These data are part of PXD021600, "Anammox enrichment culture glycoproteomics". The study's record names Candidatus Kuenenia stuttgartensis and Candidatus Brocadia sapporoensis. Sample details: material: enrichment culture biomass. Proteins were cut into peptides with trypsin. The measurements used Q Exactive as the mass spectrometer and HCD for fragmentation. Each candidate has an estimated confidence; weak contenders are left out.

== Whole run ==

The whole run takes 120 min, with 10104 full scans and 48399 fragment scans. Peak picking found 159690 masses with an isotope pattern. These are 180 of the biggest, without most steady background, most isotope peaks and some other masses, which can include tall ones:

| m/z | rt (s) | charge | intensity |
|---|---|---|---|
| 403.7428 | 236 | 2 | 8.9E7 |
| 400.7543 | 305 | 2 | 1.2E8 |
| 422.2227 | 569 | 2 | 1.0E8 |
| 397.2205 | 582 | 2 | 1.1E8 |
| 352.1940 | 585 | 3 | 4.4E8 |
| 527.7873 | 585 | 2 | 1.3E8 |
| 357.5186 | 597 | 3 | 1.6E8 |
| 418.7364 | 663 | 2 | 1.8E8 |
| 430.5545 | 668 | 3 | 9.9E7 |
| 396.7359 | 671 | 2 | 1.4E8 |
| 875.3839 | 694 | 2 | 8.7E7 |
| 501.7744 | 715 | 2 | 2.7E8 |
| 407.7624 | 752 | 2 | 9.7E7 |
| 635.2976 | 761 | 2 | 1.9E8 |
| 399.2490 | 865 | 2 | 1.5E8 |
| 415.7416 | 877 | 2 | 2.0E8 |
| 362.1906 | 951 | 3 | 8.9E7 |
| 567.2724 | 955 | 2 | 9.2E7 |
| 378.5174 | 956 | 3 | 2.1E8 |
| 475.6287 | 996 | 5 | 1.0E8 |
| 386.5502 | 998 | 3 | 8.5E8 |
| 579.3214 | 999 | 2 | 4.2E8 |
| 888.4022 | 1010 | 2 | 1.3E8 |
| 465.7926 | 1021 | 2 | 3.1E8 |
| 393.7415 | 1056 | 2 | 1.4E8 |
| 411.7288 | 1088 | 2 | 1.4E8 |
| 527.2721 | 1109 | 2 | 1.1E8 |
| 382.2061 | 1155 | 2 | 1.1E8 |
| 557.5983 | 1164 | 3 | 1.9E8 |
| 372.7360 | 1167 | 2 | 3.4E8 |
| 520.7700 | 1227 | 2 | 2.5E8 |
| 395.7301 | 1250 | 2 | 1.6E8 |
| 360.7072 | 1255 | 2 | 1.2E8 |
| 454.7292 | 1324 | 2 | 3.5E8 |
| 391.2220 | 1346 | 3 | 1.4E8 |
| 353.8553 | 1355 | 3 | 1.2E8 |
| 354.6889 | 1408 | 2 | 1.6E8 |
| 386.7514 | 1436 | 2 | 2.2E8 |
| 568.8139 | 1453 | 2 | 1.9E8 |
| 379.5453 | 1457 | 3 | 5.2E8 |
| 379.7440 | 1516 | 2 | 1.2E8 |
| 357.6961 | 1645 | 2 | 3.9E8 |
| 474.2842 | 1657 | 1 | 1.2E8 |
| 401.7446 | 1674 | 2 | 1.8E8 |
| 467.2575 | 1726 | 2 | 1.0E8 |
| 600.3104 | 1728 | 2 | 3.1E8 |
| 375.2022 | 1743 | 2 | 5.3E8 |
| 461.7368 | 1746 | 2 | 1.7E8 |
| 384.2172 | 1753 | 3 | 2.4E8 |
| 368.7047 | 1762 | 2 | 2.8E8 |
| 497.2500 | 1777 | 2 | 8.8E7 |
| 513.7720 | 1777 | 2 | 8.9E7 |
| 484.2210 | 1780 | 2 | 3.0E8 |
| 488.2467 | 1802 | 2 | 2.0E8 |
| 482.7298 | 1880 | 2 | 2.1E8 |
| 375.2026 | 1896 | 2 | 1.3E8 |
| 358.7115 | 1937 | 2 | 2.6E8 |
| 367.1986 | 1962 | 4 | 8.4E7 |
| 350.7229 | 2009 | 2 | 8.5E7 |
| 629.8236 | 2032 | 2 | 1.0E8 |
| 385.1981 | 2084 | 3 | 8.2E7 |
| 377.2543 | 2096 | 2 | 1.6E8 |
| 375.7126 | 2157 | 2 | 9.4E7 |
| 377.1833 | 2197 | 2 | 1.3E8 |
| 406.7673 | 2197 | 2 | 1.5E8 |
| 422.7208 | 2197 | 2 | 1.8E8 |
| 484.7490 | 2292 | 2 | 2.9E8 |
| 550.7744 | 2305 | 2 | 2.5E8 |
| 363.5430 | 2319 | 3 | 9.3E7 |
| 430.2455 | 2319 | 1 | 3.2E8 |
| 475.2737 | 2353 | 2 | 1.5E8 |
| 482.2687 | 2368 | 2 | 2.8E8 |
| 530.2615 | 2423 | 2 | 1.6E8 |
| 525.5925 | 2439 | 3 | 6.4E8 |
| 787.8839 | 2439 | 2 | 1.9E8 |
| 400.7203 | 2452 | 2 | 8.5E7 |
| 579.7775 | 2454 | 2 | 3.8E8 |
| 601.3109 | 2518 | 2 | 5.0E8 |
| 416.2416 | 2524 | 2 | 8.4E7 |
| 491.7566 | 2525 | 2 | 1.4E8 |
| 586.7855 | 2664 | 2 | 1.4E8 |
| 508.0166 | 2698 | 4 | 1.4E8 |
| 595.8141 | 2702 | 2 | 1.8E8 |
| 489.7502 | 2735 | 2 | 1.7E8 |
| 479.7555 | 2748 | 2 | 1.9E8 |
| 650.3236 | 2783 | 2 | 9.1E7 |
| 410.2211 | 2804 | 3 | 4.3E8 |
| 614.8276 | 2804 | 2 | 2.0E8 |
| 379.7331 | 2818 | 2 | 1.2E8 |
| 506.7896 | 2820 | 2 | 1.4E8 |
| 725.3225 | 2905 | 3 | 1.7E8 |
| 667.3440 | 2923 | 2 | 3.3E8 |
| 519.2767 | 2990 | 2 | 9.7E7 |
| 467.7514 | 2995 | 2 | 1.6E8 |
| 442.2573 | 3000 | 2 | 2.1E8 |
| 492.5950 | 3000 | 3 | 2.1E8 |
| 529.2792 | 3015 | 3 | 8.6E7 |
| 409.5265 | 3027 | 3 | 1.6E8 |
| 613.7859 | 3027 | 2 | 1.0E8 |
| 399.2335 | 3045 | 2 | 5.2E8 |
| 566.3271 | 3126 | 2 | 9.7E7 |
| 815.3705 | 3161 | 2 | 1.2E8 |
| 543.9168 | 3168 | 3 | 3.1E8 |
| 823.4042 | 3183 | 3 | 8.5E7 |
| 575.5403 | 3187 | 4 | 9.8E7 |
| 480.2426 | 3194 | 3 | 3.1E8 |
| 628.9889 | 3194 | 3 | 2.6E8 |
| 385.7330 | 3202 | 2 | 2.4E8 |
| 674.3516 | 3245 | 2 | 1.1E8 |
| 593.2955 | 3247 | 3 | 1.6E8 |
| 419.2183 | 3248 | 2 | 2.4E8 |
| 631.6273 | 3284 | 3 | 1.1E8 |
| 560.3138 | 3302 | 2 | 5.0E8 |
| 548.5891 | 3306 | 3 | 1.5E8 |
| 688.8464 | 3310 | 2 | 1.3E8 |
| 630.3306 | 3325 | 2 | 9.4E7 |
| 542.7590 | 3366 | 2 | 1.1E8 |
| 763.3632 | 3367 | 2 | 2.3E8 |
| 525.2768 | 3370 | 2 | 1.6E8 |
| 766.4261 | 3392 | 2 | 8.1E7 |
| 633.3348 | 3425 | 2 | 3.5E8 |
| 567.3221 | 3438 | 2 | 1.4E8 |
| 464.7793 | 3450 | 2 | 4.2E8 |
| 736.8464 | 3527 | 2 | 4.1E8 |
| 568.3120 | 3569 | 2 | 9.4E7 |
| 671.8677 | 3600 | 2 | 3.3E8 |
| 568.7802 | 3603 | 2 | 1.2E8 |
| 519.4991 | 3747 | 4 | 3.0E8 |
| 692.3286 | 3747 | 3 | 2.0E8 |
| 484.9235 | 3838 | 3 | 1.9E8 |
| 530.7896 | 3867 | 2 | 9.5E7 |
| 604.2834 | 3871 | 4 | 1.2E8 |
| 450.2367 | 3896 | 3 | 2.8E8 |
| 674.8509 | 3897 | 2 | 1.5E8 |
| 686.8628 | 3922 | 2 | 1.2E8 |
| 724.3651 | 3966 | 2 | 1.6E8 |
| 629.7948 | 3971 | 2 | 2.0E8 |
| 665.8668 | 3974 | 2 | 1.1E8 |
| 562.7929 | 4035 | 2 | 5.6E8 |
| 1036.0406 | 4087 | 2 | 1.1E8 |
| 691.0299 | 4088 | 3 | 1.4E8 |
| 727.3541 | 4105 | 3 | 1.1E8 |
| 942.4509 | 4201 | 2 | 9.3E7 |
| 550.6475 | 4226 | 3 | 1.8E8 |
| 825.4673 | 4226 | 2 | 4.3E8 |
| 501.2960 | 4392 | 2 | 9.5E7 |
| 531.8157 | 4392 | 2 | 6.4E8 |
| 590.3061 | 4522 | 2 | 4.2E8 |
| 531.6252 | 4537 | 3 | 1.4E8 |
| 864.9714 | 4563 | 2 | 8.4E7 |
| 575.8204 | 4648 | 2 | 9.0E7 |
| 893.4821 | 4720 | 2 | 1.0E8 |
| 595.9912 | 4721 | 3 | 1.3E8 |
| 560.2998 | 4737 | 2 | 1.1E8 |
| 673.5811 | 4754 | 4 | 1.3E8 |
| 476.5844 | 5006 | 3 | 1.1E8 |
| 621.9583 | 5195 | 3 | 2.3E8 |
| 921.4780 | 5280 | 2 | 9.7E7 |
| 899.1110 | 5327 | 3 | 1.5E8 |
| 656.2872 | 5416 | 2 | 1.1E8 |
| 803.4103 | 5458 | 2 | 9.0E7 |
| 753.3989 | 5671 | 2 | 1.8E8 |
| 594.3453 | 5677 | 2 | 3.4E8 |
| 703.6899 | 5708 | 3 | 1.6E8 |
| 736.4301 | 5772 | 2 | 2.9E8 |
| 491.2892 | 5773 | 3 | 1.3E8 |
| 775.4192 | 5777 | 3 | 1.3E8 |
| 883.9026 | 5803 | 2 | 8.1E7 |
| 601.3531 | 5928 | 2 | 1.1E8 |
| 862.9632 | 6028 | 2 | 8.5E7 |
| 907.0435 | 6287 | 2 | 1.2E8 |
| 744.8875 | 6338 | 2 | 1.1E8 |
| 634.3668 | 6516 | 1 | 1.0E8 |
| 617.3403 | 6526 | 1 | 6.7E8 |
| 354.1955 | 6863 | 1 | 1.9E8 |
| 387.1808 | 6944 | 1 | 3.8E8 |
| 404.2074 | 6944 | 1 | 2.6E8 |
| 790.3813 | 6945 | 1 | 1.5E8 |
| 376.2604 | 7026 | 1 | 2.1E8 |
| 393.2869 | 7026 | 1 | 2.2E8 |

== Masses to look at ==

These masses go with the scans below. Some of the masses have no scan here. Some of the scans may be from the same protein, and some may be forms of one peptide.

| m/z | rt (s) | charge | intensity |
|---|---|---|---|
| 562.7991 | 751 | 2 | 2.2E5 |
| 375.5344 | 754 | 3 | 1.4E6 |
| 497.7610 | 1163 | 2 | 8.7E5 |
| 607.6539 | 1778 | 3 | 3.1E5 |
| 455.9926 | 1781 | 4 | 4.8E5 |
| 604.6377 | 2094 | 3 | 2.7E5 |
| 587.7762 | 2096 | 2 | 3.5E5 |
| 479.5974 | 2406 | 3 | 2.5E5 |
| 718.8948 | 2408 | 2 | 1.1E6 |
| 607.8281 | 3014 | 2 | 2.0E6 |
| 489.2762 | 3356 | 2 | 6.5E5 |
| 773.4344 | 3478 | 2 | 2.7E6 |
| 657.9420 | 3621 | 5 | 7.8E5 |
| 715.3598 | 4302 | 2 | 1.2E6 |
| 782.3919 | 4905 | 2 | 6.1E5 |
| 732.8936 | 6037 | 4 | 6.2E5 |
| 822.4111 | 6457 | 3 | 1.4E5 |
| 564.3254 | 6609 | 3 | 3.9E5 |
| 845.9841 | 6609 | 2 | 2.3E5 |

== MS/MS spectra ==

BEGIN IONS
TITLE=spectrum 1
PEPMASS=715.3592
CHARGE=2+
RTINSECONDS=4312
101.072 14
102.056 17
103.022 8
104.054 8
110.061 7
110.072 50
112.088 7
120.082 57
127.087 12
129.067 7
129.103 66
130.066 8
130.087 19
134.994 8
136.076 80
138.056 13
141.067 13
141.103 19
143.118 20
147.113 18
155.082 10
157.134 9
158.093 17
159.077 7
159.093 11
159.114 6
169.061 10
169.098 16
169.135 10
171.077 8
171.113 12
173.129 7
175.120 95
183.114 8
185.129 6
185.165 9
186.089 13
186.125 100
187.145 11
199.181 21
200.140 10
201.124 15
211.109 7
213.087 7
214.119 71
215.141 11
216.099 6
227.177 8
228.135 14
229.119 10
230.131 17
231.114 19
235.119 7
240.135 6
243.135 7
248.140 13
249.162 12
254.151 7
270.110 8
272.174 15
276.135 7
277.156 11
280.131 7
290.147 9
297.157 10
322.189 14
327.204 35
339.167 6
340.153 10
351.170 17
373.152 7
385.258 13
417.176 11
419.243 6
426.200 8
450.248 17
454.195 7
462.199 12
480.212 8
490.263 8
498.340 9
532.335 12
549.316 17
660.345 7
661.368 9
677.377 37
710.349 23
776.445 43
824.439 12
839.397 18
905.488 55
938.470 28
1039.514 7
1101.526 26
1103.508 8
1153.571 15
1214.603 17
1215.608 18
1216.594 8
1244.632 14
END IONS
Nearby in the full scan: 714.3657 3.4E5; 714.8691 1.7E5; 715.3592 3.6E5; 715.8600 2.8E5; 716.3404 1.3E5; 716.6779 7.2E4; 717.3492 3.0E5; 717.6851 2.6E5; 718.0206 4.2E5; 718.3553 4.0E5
Assignment: QFNTNYELIMR picked at isotope +1 (prob. 99%)
Source protein: L,D-transpeptidase YkuD (ykuD, Q1Q4S4, Kuenenia stuttgartiensis)
What each peak is:
a1+ 101.072
immonium E 102.056
immonium M 104.054
immonium R-NH3 112.088
immonium F 120.082
immonium Y 136.076
y1-NH3+ 158.093
y1+ 175.120
a2+ 248.140
b2+ 276.135
y5-H2O++ 322.189
b3-NH3+ 373.152
y3+ 419.243
y4+ 532.335
y5+ 661.368
y6+ 824.439
y7+ 938.470
y8+ 1039.514
y9+ 1153.571

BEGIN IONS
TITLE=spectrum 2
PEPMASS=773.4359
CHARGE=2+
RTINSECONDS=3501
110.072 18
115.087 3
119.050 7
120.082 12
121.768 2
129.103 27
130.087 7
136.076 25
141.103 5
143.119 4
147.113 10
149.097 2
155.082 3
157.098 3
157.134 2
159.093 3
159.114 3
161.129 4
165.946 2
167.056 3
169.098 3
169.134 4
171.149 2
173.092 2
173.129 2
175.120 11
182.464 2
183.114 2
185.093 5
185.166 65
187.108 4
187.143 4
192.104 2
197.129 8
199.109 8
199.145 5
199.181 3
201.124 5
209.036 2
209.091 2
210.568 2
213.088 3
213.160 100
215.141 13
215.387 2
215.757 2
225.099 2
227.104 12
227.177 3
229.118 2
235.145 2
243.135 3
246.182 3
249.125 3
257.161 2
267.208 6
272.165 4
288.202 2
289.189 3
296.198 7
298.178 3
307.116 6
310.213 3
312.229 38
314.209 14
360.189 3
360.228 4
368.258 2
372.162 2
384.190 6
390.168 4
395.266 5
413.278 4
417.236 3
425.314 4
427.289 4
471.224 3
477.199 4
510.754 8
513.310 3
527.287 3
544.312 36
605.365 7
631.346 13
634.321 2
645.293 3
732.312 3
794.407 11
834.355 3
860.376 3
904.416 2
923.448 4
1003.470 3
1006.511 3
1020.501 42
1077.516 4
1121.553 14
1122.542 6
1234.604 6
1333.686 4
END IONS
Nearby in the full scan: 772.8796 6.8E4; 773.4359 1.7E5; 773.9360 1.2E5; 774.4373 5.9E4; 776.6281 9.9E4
Assignment: unassigned

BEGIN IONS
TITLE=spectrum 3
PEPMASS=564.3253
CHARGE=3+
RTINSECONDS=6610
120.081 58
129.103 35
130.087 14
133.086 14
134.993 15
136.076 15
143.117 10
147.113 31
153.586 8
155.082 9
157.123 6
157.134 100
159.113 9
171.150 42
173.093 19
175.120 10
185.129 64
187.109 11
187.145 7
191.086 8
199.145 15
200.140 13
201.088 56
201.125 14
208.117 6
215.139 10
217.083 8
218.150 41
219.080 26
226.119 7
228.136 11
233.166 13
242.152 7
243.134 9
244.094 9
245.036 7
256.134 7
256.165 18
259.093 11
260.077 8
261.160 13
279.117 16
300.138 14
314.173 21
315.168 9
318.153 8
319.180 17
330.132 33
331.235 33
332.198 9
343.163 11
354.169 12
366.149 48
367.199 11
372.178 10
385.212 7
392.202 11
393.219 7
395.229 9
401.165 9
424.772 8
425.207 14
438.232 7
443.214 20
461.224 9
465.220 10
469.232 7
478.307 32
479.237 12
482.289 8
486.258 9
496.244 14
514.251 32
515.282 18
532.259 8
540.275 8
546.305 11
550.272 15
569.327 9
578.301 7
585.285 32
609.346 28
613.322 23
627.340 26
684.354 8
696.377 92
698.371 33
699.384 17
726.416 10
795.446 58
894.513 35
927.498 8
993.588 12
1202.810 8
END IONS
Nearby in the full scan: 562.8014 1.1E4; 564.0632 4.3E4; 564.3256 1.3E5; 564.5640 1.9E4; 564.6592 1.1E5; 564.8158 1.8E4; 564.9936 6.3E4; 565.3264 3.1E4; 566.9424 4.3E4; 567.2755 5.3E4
Assignment: ALAEELAVVVSMFLAK (prob. 99%)
Source protein: Putative oxygen sensitive ribonucleoside triphosphate reductase NrdD (nrdD, Q1PZG5, Kuenenia stuttgartiensis)
What each peak is:
immonium F 120.081
y1-H2O+ 129.103
y1-NH3+ 130.087
y1+ 147.113
a2+ 157.134
internal VS-CO 159.113
internal VV-CO 171.150
internal AE-CO 173.093
b2+ 185.129
internal VS 187.109
internal SM-CO 191.086
internal VV 199.145
y2-H2O+ 200.140
internal AE 201.088
y2-NH3+ 201.125
internal EL-CO 215.139
y2+ 218.150
internal SM 219.080
internal FL-CO 233.166
internal EL 243.134
b3+ 256.165
internal EE 259.093
internal FL 261.160
internal MF 279.117
internal LAE 314.173
internal AEE 330.132
y3+ 331.235
internal FLA 332.198
internal EEL-H2O 354.169
internal SMF 366.149
b4-H2O+ 367.199
internal EEL 372.178
b4+ 385.212
internal MFL 392.202
internal LAEE 443.214
internal VSMF 465.220
y4+ 478.307
internal SMFL 479.237
a5+ 486.258
b5-H2O+ 496.244
b5+ 514.251
y5+ 609.346
b6+ 627.340
y6+ 696.377
b7+ 698.371
y7+ 795.446
y8+ 894.513
y9+ 993.588

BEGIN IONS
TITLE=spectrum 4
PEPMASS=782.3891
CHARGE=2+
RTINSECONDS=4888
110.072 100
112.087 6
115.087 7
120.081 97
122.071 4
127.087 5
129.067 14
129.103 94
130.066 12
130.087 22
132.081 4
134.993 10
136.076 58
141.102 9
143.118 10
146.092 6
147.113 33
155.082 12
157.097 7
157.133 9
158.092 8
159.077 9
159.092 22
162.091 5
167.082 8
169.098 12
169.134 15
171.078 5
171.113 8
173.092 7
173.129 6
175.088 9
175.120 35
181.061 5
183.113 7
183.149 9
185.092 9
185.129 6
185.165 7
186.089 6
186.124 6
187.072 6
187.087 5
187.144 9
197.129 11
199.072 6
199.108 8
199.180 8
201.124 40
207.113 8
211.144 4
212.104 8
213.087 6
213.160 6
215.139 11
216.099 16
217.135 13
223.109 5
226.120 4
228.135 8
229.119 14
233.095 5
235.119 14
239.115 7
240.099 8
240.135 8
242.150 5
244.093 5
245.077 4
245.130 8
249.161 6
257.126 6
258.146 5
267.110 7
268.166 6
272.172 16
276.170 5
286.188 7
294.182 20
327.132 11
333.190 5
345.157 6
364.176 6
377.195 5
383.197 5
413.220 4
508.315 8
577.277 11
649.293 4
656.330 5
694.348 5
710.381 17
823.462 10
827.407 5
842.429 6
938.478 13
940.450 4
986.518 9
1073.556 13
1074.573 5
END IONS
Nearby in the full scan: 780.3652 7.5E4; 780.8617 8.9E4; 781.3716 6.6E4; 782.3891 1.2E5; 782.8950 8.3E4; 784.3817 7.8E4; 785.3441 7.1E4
Assignment: FSQQSYLSDTLFK (prob. 99%)
Source protein: Mannose-6-phosphate isomerase (KsCSTR_40850, Q1Q7J3, Kuenenia stuttgartiensis)
What each peak is:
immonium F 120.081
y1-H2O+ 129.103
y1-NH3+ 130.087
immonium Y 136.076
y1+ 147.113
a2+ 207.113
y2-H2O+ 276.170
y2+ 294.182
b3-H2O+ 345.157
y4+ 508.315
y11-H2O++ 656.330
y6+ 710.381
y7+ 823.462
y8+ 986.518
y9+ 1073.556

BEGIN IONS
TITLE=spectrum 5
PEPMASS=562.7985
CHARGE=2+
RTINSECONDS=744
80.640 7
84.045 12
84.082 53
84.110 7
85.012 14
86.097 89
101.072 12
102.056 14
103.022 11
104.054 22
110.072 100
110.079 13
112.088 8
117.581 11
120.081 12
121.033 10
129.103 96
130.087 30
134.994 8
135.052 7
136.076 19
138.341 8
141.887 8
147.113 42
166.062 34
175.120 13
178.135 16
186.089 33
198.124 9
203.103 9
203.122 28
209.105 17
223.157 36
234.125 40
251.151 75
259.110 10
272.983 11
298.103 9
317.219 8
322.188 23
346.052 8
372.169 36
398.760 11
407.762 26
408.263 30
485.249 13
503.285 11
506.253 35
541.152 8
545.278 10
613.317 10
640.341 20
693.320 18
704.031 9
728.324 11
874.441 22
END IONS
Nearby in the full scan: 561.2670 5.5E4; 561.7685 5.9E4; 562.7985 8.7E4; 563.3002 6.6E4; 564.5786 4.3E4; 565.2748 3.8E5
Assignment: LHAYHLQDK (prob. 99%)
Source protein: Riboflavin biosynthesis protein RibBA (ribA, Q1Q2L0, Kuenenia stuttgartiensis)
What each peak is:
immonium Q-NH3 84.045
immonium K-NH3 84.082
immonium L/I 86.097
immonium Q 101.072
immonium H 110.072
y1-H2O+ 129.103
y1-NH3+ 130.087
immonium Y 136.076
y1+ 147.113
internal HA 209.105
a2+ 223.157
b4-H2O++ 234.125
b2+ 251.151
b3+ 322.188
internal HAY 372.169
b4+ 485.249
y4+ 503.285
y8++ 506.253
y5+ 640.341
y7+ 874.441

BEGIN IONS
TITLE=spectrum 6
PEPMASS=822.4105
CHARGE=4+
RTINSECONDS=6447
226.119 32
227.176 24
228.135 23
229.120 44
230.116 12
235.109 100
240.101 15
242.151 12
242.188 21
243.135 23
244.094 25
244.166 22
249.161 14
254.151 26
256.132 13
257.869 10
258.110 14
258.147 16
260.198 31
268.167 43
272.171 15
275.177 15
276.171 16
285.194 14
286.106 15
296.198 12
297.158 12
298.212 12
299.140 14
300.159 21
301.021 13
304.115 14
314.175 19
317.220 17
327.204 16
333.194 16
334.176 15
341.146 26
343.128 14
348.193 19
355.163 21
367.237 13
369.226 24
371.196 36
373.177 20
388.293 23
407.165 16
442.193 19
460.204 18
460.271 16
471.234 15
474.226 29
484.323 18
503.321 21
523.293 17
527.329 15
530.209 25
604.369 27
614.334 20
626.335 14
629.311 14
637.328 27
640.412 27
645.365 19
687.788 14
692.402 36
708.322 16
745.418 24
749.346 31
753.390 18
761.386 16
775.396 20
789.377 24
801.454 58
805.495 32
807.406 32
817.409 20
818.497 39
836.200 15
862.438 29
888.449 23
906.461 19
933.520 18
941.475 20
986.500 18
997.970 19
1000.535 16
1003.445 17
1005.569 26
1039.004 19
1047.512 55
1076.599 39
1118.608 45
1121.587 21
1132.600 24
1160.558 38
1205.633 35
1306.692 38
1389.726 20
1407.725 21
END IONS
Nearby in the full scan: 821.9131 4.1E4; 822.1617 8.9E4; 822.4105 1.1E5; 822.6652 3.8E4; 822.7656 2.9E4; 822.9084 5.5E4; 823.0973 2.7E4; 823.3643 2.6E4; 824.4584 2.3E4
Assignment: unassigned

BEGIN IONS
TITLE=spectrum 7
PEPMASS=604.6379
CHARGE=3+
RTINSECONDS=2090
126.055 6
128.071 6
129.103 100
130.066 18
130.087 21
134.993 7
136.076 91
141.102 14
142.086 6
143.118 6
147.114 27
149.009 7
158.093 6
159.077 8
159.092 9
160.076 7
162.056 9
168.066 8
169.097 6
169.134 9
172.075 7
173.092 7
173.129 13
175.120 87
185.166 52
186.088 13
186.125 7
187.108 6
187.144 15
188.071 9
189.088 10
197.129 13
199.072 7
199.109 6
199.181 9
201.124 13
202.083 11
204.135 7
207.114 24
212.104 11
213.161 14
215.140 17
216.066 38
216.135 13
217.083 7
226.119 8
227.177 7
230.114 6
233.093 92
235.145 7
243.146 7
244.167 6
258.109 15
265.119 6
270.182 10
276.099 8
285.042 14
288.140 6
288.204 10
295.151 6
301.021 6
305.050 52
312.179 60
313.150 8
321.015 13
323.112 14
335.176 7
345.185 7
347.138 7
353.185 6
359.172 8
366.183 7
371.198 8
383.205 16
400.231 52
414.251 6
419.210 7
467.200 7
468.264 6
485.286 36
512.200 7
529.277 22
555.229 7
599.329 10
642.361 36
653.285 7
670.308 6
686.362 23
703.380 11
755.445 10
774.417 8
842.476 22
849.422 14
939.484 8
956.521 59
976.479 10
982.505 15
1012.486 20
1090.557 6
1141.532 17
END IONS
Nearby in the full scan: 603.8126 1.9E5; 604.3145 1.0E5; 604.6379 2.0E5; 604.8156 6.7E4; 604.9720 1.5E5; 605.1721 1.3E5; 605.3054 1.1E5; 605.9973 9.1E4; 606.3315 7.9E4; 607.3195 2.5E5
Assignment: VIENSKEYYSNPNVR (prob. 99%)
Source protein: DUF4325 domain-containing protein (KsCSTR_08970, Q1PZ54, Kuenenia stuttgartiensis)
What each peak is:
immonium Y 136.076
y1-NH3+ 158.093
y1+ 175.120
a2+ 185.166
b2+ 213.161
y4++ 243.146
y4-NH3+ 468.264
y4+ 485.286
y5+ 599.329
y6+ 686.362
y7+ 849.422
y8+ 1012.486
y9+ 1141.532

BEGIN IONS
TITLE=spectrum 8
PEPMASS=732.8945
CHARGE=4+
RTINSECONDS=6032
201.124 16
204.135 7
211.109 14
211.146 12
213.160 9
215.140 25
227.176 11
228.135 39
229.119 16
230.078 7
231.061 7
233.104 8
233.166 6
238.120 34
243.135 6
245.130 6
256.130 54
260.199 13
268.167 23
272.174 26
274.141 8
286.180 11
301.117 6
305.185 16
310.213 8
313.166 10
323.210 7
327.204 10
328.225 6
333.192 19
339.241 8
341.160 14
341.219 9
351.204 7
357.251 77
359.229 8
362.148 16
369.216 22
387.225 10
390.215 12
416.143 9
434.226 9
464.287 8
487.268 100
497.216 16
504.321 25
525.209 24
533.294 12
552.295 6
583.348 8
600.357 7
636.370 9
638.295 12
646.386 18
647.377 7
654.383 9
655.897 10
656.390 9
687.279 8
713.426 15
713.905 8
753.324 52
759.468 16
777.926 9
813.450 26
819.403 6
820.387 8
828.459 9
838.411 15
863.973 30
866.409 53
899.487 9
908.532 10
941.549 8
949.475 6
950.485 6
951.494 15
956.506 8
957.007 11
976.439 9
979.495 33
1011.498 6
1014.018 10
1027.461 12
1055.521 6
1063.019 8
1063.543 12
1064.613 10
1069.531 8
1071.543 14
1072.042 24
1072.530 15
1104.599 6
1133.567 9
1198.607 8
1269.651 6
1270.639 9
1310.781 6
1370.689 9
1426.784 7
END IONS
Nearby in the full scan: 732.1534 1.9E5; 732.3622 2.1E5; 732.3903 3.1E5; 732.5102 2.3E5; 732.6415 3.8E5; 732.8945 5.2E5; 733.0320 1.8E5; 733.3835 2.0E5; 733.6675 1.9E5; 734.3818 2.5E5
Assignment: ATTILTAIDDNATAEDFVRPGHIFPLK picked at isotope +2 (prob. 99%)
Source protein: Riboflavin biosynthesis protein RibBA (ribA, Q1Q2L0, Kuenenia stuttgartiensis)
What each peak is:
b3-H2O+ 256.130
y2+ 260.199
internal LTA-H2O 268.167
b3+ 274.141
internal LTA 286.180
internal DNA 301.117
internal TIL-H2O 310.213
internal TIL 328.225
y3-H2O+ 339.241
y3+ 357.251
a4+ 359.229
b4-H2O+ 369.216
b4+ 387.225
internal DDNA 416.143
y4+ 504.321
internal PGHIF 552.295
b6-H2O+ 583.348
y11-NH3++ 647.377
b7-H2O+ 654.383
y11++ 655.897
y13++ 777.926
y14++ 813.450
y15++ 863.973
y16++ 899.487
y8+ 908.532
y17++ 956.506
y17++ 13C 957.007
y18++ 1014.018
y19-NH3++ 1063.019
y19++ 1071.543
y19++ 13C 1072.042
y11+ 1310.781

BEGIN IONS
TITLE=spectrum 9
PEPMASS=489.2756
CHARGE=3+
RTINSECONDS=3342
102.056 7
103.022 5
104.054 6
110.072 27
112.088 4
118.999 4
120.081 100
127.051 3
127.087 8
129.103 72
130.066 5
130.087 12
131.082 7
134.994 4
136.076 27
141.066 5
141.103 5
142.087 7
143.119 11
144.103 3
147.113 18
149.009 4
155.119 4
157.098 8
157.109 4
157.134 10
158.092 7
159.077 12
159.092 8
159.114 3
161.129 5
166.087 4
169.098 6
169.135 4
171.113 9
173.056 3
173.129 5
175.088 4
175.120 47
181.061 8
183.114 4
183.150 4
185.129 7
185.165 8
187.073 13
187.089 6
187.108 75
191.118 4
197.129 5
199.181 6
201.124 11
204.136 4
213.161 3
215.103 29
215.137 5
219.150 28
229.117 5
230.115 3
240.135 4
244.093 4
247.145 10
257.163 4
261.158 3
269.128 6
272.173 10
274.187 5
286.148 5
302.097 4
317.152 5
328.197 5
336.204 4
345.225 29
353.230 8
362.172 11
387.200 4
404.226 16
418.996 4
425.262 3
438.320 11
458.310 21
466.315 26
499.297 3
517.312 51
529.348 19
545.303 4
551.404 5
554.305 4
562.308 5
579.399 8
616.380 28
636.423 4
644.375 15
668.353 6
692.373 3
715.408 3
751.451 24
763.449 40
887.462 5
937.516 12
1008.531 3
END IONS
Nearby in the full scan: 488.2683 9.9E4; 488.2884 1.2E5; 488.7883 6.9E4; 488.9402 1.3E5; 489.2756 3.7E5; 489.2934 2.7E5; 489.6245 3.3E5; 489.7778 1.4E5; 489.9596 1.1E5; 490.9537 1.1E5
Assignment: not identified
Several fragments fit a peptide of similar m/z: RPVILGDADAIAVR, 3+, precursor 489.29. Ions: y1+ 175.120, y2+ 274.187, y3+ 345.225, b3+ 353.230, y4+ 458.310, b4+ 466.315, y5+ 529.348, b5+ 579.399, b6+ 636.423, y6+ 644.375, y7+ 715.408, b7+ 751.451, y9+ 887.462, b9+ 937.516

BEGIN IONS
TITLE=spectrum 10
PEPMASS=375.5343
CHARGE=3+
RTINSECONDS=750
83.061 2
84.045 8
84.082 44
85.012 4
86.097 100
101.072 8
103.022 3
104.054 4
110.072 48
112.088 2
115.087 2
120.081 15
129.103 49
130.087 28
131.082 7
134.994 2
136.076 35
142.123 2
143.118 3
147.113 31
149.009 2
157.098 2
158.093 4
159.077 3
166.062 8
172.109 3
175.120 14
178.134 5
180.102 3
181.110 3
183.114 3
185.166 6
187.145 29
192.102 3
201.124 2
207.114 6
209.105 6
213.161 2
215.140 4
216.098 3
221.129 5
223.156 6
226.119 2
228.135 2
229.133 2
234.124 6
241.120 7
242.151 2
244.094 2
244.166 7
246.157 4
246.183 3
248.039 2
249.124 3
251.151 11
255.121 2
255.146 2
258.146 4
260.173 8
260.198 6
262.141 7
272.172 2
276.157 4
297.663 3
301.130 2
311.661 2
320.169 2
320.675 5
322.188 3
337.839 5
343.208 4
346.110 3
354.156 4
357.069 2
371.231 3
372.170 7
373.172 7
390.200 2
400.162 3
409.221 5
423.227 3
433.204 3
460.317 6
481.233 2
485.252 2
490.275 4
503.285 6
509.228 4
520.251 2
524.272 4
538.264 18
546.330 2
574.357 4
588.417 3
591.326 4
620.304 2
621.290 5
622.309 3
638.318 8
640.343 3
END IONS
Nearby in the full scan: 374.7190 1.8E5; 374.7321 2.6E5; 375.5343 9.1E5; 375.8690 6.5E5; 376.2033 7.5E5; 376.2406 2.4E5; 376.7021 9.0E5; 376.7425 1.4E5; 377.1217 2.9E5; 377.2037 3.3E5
Same neutral mass as scan 5, in a different charge state and at about the same time. The peaks in common include scan 5's b2+, b3+, b4+, y1+, y4+ and y5+.
Assignment: LHAYHLQDK (prob. 99%)
Source protein: Riboflavin biosynthesis protein RibBA (ribA, Q1Q2L0, Kuenenia stuttgartiensis)
What each peak is:
immonium Q-NH3 84.045
immonium K-NH3 84.082
immonium L/I 86.097
immonium Q 101.072
immonium H 110.072
y1-H2O+ 129.103
y1-NH3+ 130.087
immonium Y 136.076
y1+ 147.113
internal HA-CO 181.110
internal HA 209.105
internal QD-CO 216.098
a2+ 223.156
b4-H2O++ 234.124
internal LQ 242.151
internal QD 244.094
b2+ 251.151
y2+ 262.141
internal YH 301.130
b5++ 311.661
y5++ 320.675
b3+ 322.188
y8+++ 337.839
internal HAY 372.170
y3-NH3+ 373.172
y3+ 390.200
b7-H2O++ 423.227
b8-NH3++ 481.233
b4+ 485.252
y4+ 503.285
internal HAYH 509.228
b5+ 622.309
y5+ 640.343

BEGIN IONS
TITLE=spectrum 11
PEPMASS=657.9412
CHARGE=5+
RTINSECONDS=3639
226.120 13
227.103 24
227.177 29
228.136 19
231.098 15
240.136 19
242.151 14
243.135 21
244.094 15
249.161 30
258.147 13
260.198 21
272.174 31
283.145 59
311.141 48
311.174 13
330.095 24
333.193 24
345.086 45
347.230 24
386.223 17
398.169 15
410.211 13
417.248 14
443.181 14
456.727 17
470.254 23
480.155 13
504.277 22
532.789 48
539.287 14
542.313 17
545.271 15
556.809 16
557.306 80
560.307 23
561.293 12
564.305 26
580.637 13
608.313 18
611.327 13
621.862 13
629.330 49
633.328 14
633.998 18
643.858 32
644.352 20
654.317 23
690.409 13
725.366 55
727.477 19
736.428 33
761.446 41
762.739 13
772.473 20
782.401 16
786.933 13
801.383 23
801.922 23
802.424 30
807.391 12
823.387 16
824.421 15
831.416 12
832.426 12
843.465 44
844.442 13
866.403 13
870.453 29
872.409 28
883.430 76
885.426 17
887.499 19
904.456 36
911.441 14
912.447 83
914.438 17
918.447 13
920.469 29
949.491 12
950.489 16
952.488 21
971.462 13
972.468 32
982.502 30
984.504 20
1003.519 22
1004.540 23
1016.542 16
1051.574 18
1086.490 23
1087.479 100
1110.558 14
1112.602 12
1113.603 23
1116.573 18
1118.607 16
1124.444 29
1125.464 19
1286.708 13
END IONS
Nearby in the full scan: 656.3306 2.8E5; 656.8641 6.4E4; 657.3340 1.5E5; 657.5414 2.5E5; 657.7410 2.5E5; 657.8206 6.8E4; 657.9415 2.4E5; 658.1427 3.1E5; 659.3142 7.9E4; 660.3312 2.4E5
Assignment: unidentified
Several fragments fit a peptide of similar m/z: SANLRPEDVQYISAHGTGTPANDKAETISIK, 5+, precursor 657.54. Ions: y2+ 260.198, y3+ 347.230, b8+ 883.430, b9+ 982.502, b10+ 1110.558, y10+ 1118.607

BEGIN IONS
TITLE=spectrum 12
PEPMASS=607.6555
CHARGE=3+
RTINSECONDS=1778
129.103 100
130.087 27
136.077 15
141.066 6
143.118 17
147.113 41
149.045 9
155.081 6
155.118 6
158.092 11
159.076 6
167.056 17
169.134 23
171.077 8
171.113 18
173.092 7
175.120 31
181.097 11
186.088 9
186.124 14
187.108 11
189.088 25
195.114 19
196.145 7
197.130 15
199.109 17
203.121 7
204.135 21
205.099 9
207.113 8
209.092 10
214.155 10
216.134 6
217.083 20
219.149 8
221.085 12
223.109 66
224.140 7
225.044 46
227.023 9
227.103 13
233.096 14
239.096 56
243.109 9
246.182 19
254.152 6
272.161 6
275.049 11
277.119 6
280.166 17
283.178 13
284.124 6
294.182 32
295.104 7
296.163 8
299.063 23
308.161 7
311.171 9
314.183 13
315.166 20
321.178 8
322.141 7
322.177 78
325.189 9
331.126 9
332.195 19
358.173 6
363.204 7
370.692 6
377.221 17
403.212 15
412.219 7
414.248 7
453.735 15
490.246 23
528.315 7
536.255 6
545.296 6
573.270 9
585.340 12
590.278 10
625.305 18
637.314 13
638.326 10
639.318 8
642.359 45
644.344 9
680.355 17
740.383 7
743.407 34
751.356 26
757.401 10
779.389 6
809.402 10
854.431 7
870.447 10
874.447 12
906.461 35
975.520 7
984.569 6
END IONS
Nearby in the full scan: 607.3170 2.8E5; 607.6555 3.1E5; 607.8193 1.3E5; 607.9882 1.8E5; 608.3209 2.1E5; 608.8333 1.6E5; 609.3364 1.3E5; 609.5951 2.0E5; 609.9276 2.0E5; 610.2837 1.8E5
Assignment: IGTGKNDKTPEGTFEVK (prob. 90%)
Source protein: L,D-transpeptidase YkuD (ykuD, Q1Q4S4, Kuenenia stuttgartiensis)
What each peak is:
y1-H2O+ 129.103
y1-NH3+ 130.087
a2+ 143.118
y1+ 147.113
b2+ 171.113
y2+ 246.182
b3-H2O+ 254.152
b3+ 272.161
b4-H2O+ 311.171
y8++ 453.735
b15-H2O++ 779.389
y7+ 809.402
y16++ 854.431
y8+ 906.461

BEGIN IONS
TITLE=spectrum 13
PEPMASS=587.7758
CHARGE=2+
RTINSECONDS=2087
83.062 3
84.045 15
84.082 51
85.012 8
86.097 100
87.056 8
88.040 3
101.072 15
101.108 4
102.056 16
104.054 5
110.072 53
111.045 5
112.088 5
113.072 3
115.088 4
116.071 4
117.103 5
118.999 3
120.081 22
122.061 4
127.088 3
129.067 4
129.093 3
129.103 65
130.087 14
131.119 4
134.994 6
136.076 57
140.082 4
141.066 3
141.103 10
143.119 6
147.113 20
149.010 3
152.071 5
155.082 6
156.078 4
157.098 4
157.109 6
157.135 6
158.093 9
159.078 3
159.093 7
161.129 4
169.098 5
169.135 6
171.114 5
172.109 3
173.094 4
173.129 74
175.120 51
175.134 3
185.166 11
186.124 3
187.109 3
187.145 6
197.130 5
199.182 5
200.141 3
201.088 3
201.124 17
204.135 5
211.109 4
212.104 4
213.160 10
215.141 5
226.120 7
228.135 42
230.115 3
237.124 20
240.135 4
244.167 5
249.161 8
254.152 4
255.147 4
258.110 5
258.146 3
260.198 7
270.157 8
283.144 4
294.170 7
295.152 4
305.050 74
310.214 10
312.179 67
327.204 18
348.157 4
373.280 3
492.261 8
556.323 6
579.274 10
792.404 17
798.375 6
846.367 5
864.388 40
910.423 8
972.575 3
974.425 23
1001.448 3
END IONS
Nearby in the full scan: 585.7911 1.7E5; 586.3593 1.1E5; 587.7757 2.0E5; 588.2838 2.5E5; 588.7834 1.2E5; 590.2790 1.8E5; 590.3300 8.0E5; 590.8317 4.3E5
Assignment: unidentified

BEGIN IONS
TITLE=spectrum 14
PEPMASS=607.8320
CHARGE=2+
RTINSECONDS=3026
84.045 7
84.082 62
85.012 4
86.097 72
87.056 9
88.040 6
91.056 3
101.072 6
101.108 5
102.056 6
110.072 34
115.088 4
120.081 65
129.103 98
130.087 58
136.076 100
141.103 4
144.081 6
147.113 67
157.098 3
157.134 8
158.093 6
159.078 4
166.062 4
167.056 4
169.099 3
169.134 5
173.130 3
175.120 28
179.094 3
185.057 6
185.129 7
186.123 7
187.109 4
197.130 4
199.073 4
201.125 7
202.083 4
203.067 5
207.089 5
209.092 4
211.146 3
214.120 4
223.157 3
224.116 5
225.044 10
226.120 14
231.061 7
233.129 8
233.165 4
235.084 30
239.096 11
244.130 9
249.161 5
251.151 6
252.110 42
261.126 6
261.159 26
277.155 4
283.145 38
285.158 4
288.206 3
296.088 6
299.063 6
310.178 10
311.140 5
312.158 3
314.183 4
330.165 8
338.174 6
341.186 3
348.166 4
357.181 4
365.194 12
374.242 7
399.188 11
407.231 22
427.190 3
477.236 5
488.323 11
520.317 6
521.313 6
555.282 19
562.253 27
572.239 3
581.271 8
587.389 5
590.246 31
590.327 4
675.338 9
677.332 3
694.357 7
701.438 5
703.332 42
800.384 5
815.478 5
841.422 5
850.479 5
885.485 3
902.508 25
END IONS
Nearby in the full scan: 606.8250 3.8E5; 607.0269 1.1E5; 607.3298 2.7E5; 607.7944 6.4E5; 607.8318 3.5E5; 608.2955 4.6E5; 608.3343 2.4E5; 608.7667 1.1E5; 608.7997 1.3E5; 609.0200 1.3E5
Assignment: NHLSEIFLNK (prob. 99%)
Source protein: L,D-transpeptidase YkuD (ykuD, Q1Q4S4, Kuenenia stuttgartiensis)
What each peak is:
immonium E-H2O 84.045
immonium K-NH3 84.082
immonium L/I 86.097
a1+ 87.056
immonium K 101.108
immonium E 102.056
immonium H 110.072
immonium F 120.081
y1-H2O+ 129.103
y1-NH3+ 130.087
y1+ 147.113
a2+ 224.116
b2-NH3+ 235.084
y2-NH3+ 244.130
b2+ 252.110
y2+ 261.159
internal LSE-H2O 312.158
internal LSE 330.165
b3-NH3+ 348.166
b3+ 365.194
y3+ 374.242
internal SEIF 477.236
y4+ 521.313
b5+ 581.271
b6-NH3+ 677.332
b6+ 694.357
b7+ 841.422
y7+ 850.479

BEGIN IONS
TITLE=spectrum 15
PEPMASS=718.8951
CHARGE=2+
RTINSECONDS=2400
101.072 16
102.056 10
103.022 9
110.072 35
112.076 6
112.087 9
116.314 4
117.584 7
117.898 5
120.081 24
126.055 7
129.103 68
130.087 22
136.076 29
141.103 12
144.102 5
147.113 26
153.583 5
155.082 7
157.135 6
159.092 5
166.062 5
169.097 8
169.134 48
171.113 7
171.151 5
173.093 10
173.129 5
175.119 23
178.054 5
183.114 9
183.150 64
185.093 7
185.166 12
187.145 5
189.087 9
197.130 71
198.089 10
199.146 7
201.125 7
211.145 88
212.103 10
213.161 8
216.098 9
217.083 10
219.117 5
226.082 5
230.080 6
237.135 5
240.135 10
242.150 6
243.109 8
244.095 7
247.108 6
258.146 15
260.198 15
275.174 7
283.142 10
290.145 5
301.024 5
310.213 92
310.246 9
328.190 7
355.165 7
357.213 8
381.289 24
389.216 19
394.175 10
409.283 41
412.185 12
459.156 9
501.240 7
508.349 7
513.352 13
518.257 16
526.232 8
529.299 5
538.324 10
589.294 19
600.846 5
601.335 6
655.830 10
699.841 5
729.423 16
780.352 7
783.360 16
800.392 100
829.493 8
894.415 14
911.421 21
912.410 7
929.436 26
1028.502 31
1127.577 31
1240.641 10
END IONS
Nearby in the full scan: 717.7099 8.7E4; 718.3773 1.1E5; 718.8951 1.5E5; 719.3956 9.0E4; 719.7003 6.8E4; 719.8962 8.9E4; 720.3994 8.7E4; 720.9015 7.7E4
Assignment: VPIVVEPNAENQK (prob. 99%)
Source protein: Riboflavin biosynthesis protein RibBA (ribA, Q1Q2L0, Kuenenia stuttgartiensis)
What each peak is:
immonium Q 101.072
immonium E 102.056
y1-H2O+ 129.103
y1-NH3+ 130.087
y1+ 147.113
a2+ 169.134
internal VV-CO 171.151
internal PI-CO 183.150
internal IV-CO 185.166
b2+ 197.130
internal VV 199.146
internal PI 211.145
internal PN 212.103
internal IV 213.161
internal EN-CO 216.098
internal EN-H2O 226.082
internal NQ 243.109
internal EN 244.095
y2-NH3+ 258.146
y2+ 275.174
internal PNA 283.142
b3+ 310.213
internal VVE 328.190
a4+ 381.289
y3+ 389.216
b4+ 409.283
internal EPNA 412.185
y4-NH3+ 501.240
b5+ 508.349
y4+ 518.257
internal PIVVE 538.324
y5+ 589.294
y7-NH3+ 783.360
y7+ 800.392
y8-H2O+ 911.421
y8-NH3+ 912.410
y8+ 929.436
y9+ 1028.502
y10+ 1127.577
y11+ 1240.641

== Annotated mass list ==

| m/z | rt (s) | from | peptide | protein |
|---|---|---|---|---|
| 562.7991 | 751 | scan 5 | LHAYHLQDK | ribA |
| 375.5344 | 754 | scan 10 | LHAYHLQDK | ribA |
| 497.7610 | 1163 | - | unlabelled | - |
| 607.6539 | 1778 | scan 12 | IGTGKNDKTPEGTFEVK | ykuD |
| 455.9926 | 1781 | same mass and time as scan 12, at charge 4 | IGTGKNDKTPEGTFEVK | ykuD |
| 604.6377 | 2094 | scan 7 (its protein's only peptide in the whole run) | VIENSKEYYSNPNVR | DUF4325 domain-containing protein (Q1PZ54) (rests on one peptide) |
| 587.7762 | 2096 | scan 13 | unlabelled | - |
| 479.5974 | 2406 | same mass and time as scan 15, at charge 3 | VPIVVEPNAENQK | ribA |
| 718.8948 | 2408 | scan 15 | VPIVVEPNAENQK | ribA |
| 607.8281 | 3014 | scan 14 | NHLSEIFLNK | ykuD |
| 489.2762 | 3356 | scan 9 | unlabelled | - |
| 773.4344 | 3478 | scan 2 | unlabelled | - |
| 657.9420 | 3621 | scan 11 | unlabelled | - |
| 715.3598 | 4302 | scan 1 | QFNTNYELIMR picked at isotope +1 | ykuD |
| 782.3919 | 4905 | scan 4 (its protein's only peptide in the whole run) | FSQQSYLSDTLFK | Mannose-6-phosphate isomerase (Q1Q7J3) (rests on one peptide) |
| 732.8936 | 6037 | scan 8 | ATTILTAIDDNATAEDFVRPGHIFPLK picked at isotope +2 | ribA |
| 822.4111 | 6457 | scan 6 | unlabelled | - |
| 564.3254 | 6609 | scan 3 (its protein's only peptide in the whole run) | ALAEELAVVVSMFLAK | nrdD (rests on one peptide) |
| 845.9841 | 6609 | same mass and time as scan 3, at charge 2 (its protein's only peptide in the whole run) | ALAEELAVVVSMFLAK | nrdD (rests on one peptide) |

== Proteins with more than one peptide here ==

- Scans 1, 12 and 14: 3 peptides of L,D-transpeptidase YkuD (ykuD, Q1Q4S4, Kuenenia stuttgartiensis). These scans cover residues 100-109, 156-166 and 213-229 of its 314 residues.
- Scans 5, 8, 10 and 15: 3 peptides of Riboflavin biosynthesis protein RibBA (ribA, Q1Q2L0, Kuenenia stuttgartiensis). These scans cover residues 105-131, 314-322 and 381-393 of its 408 residues.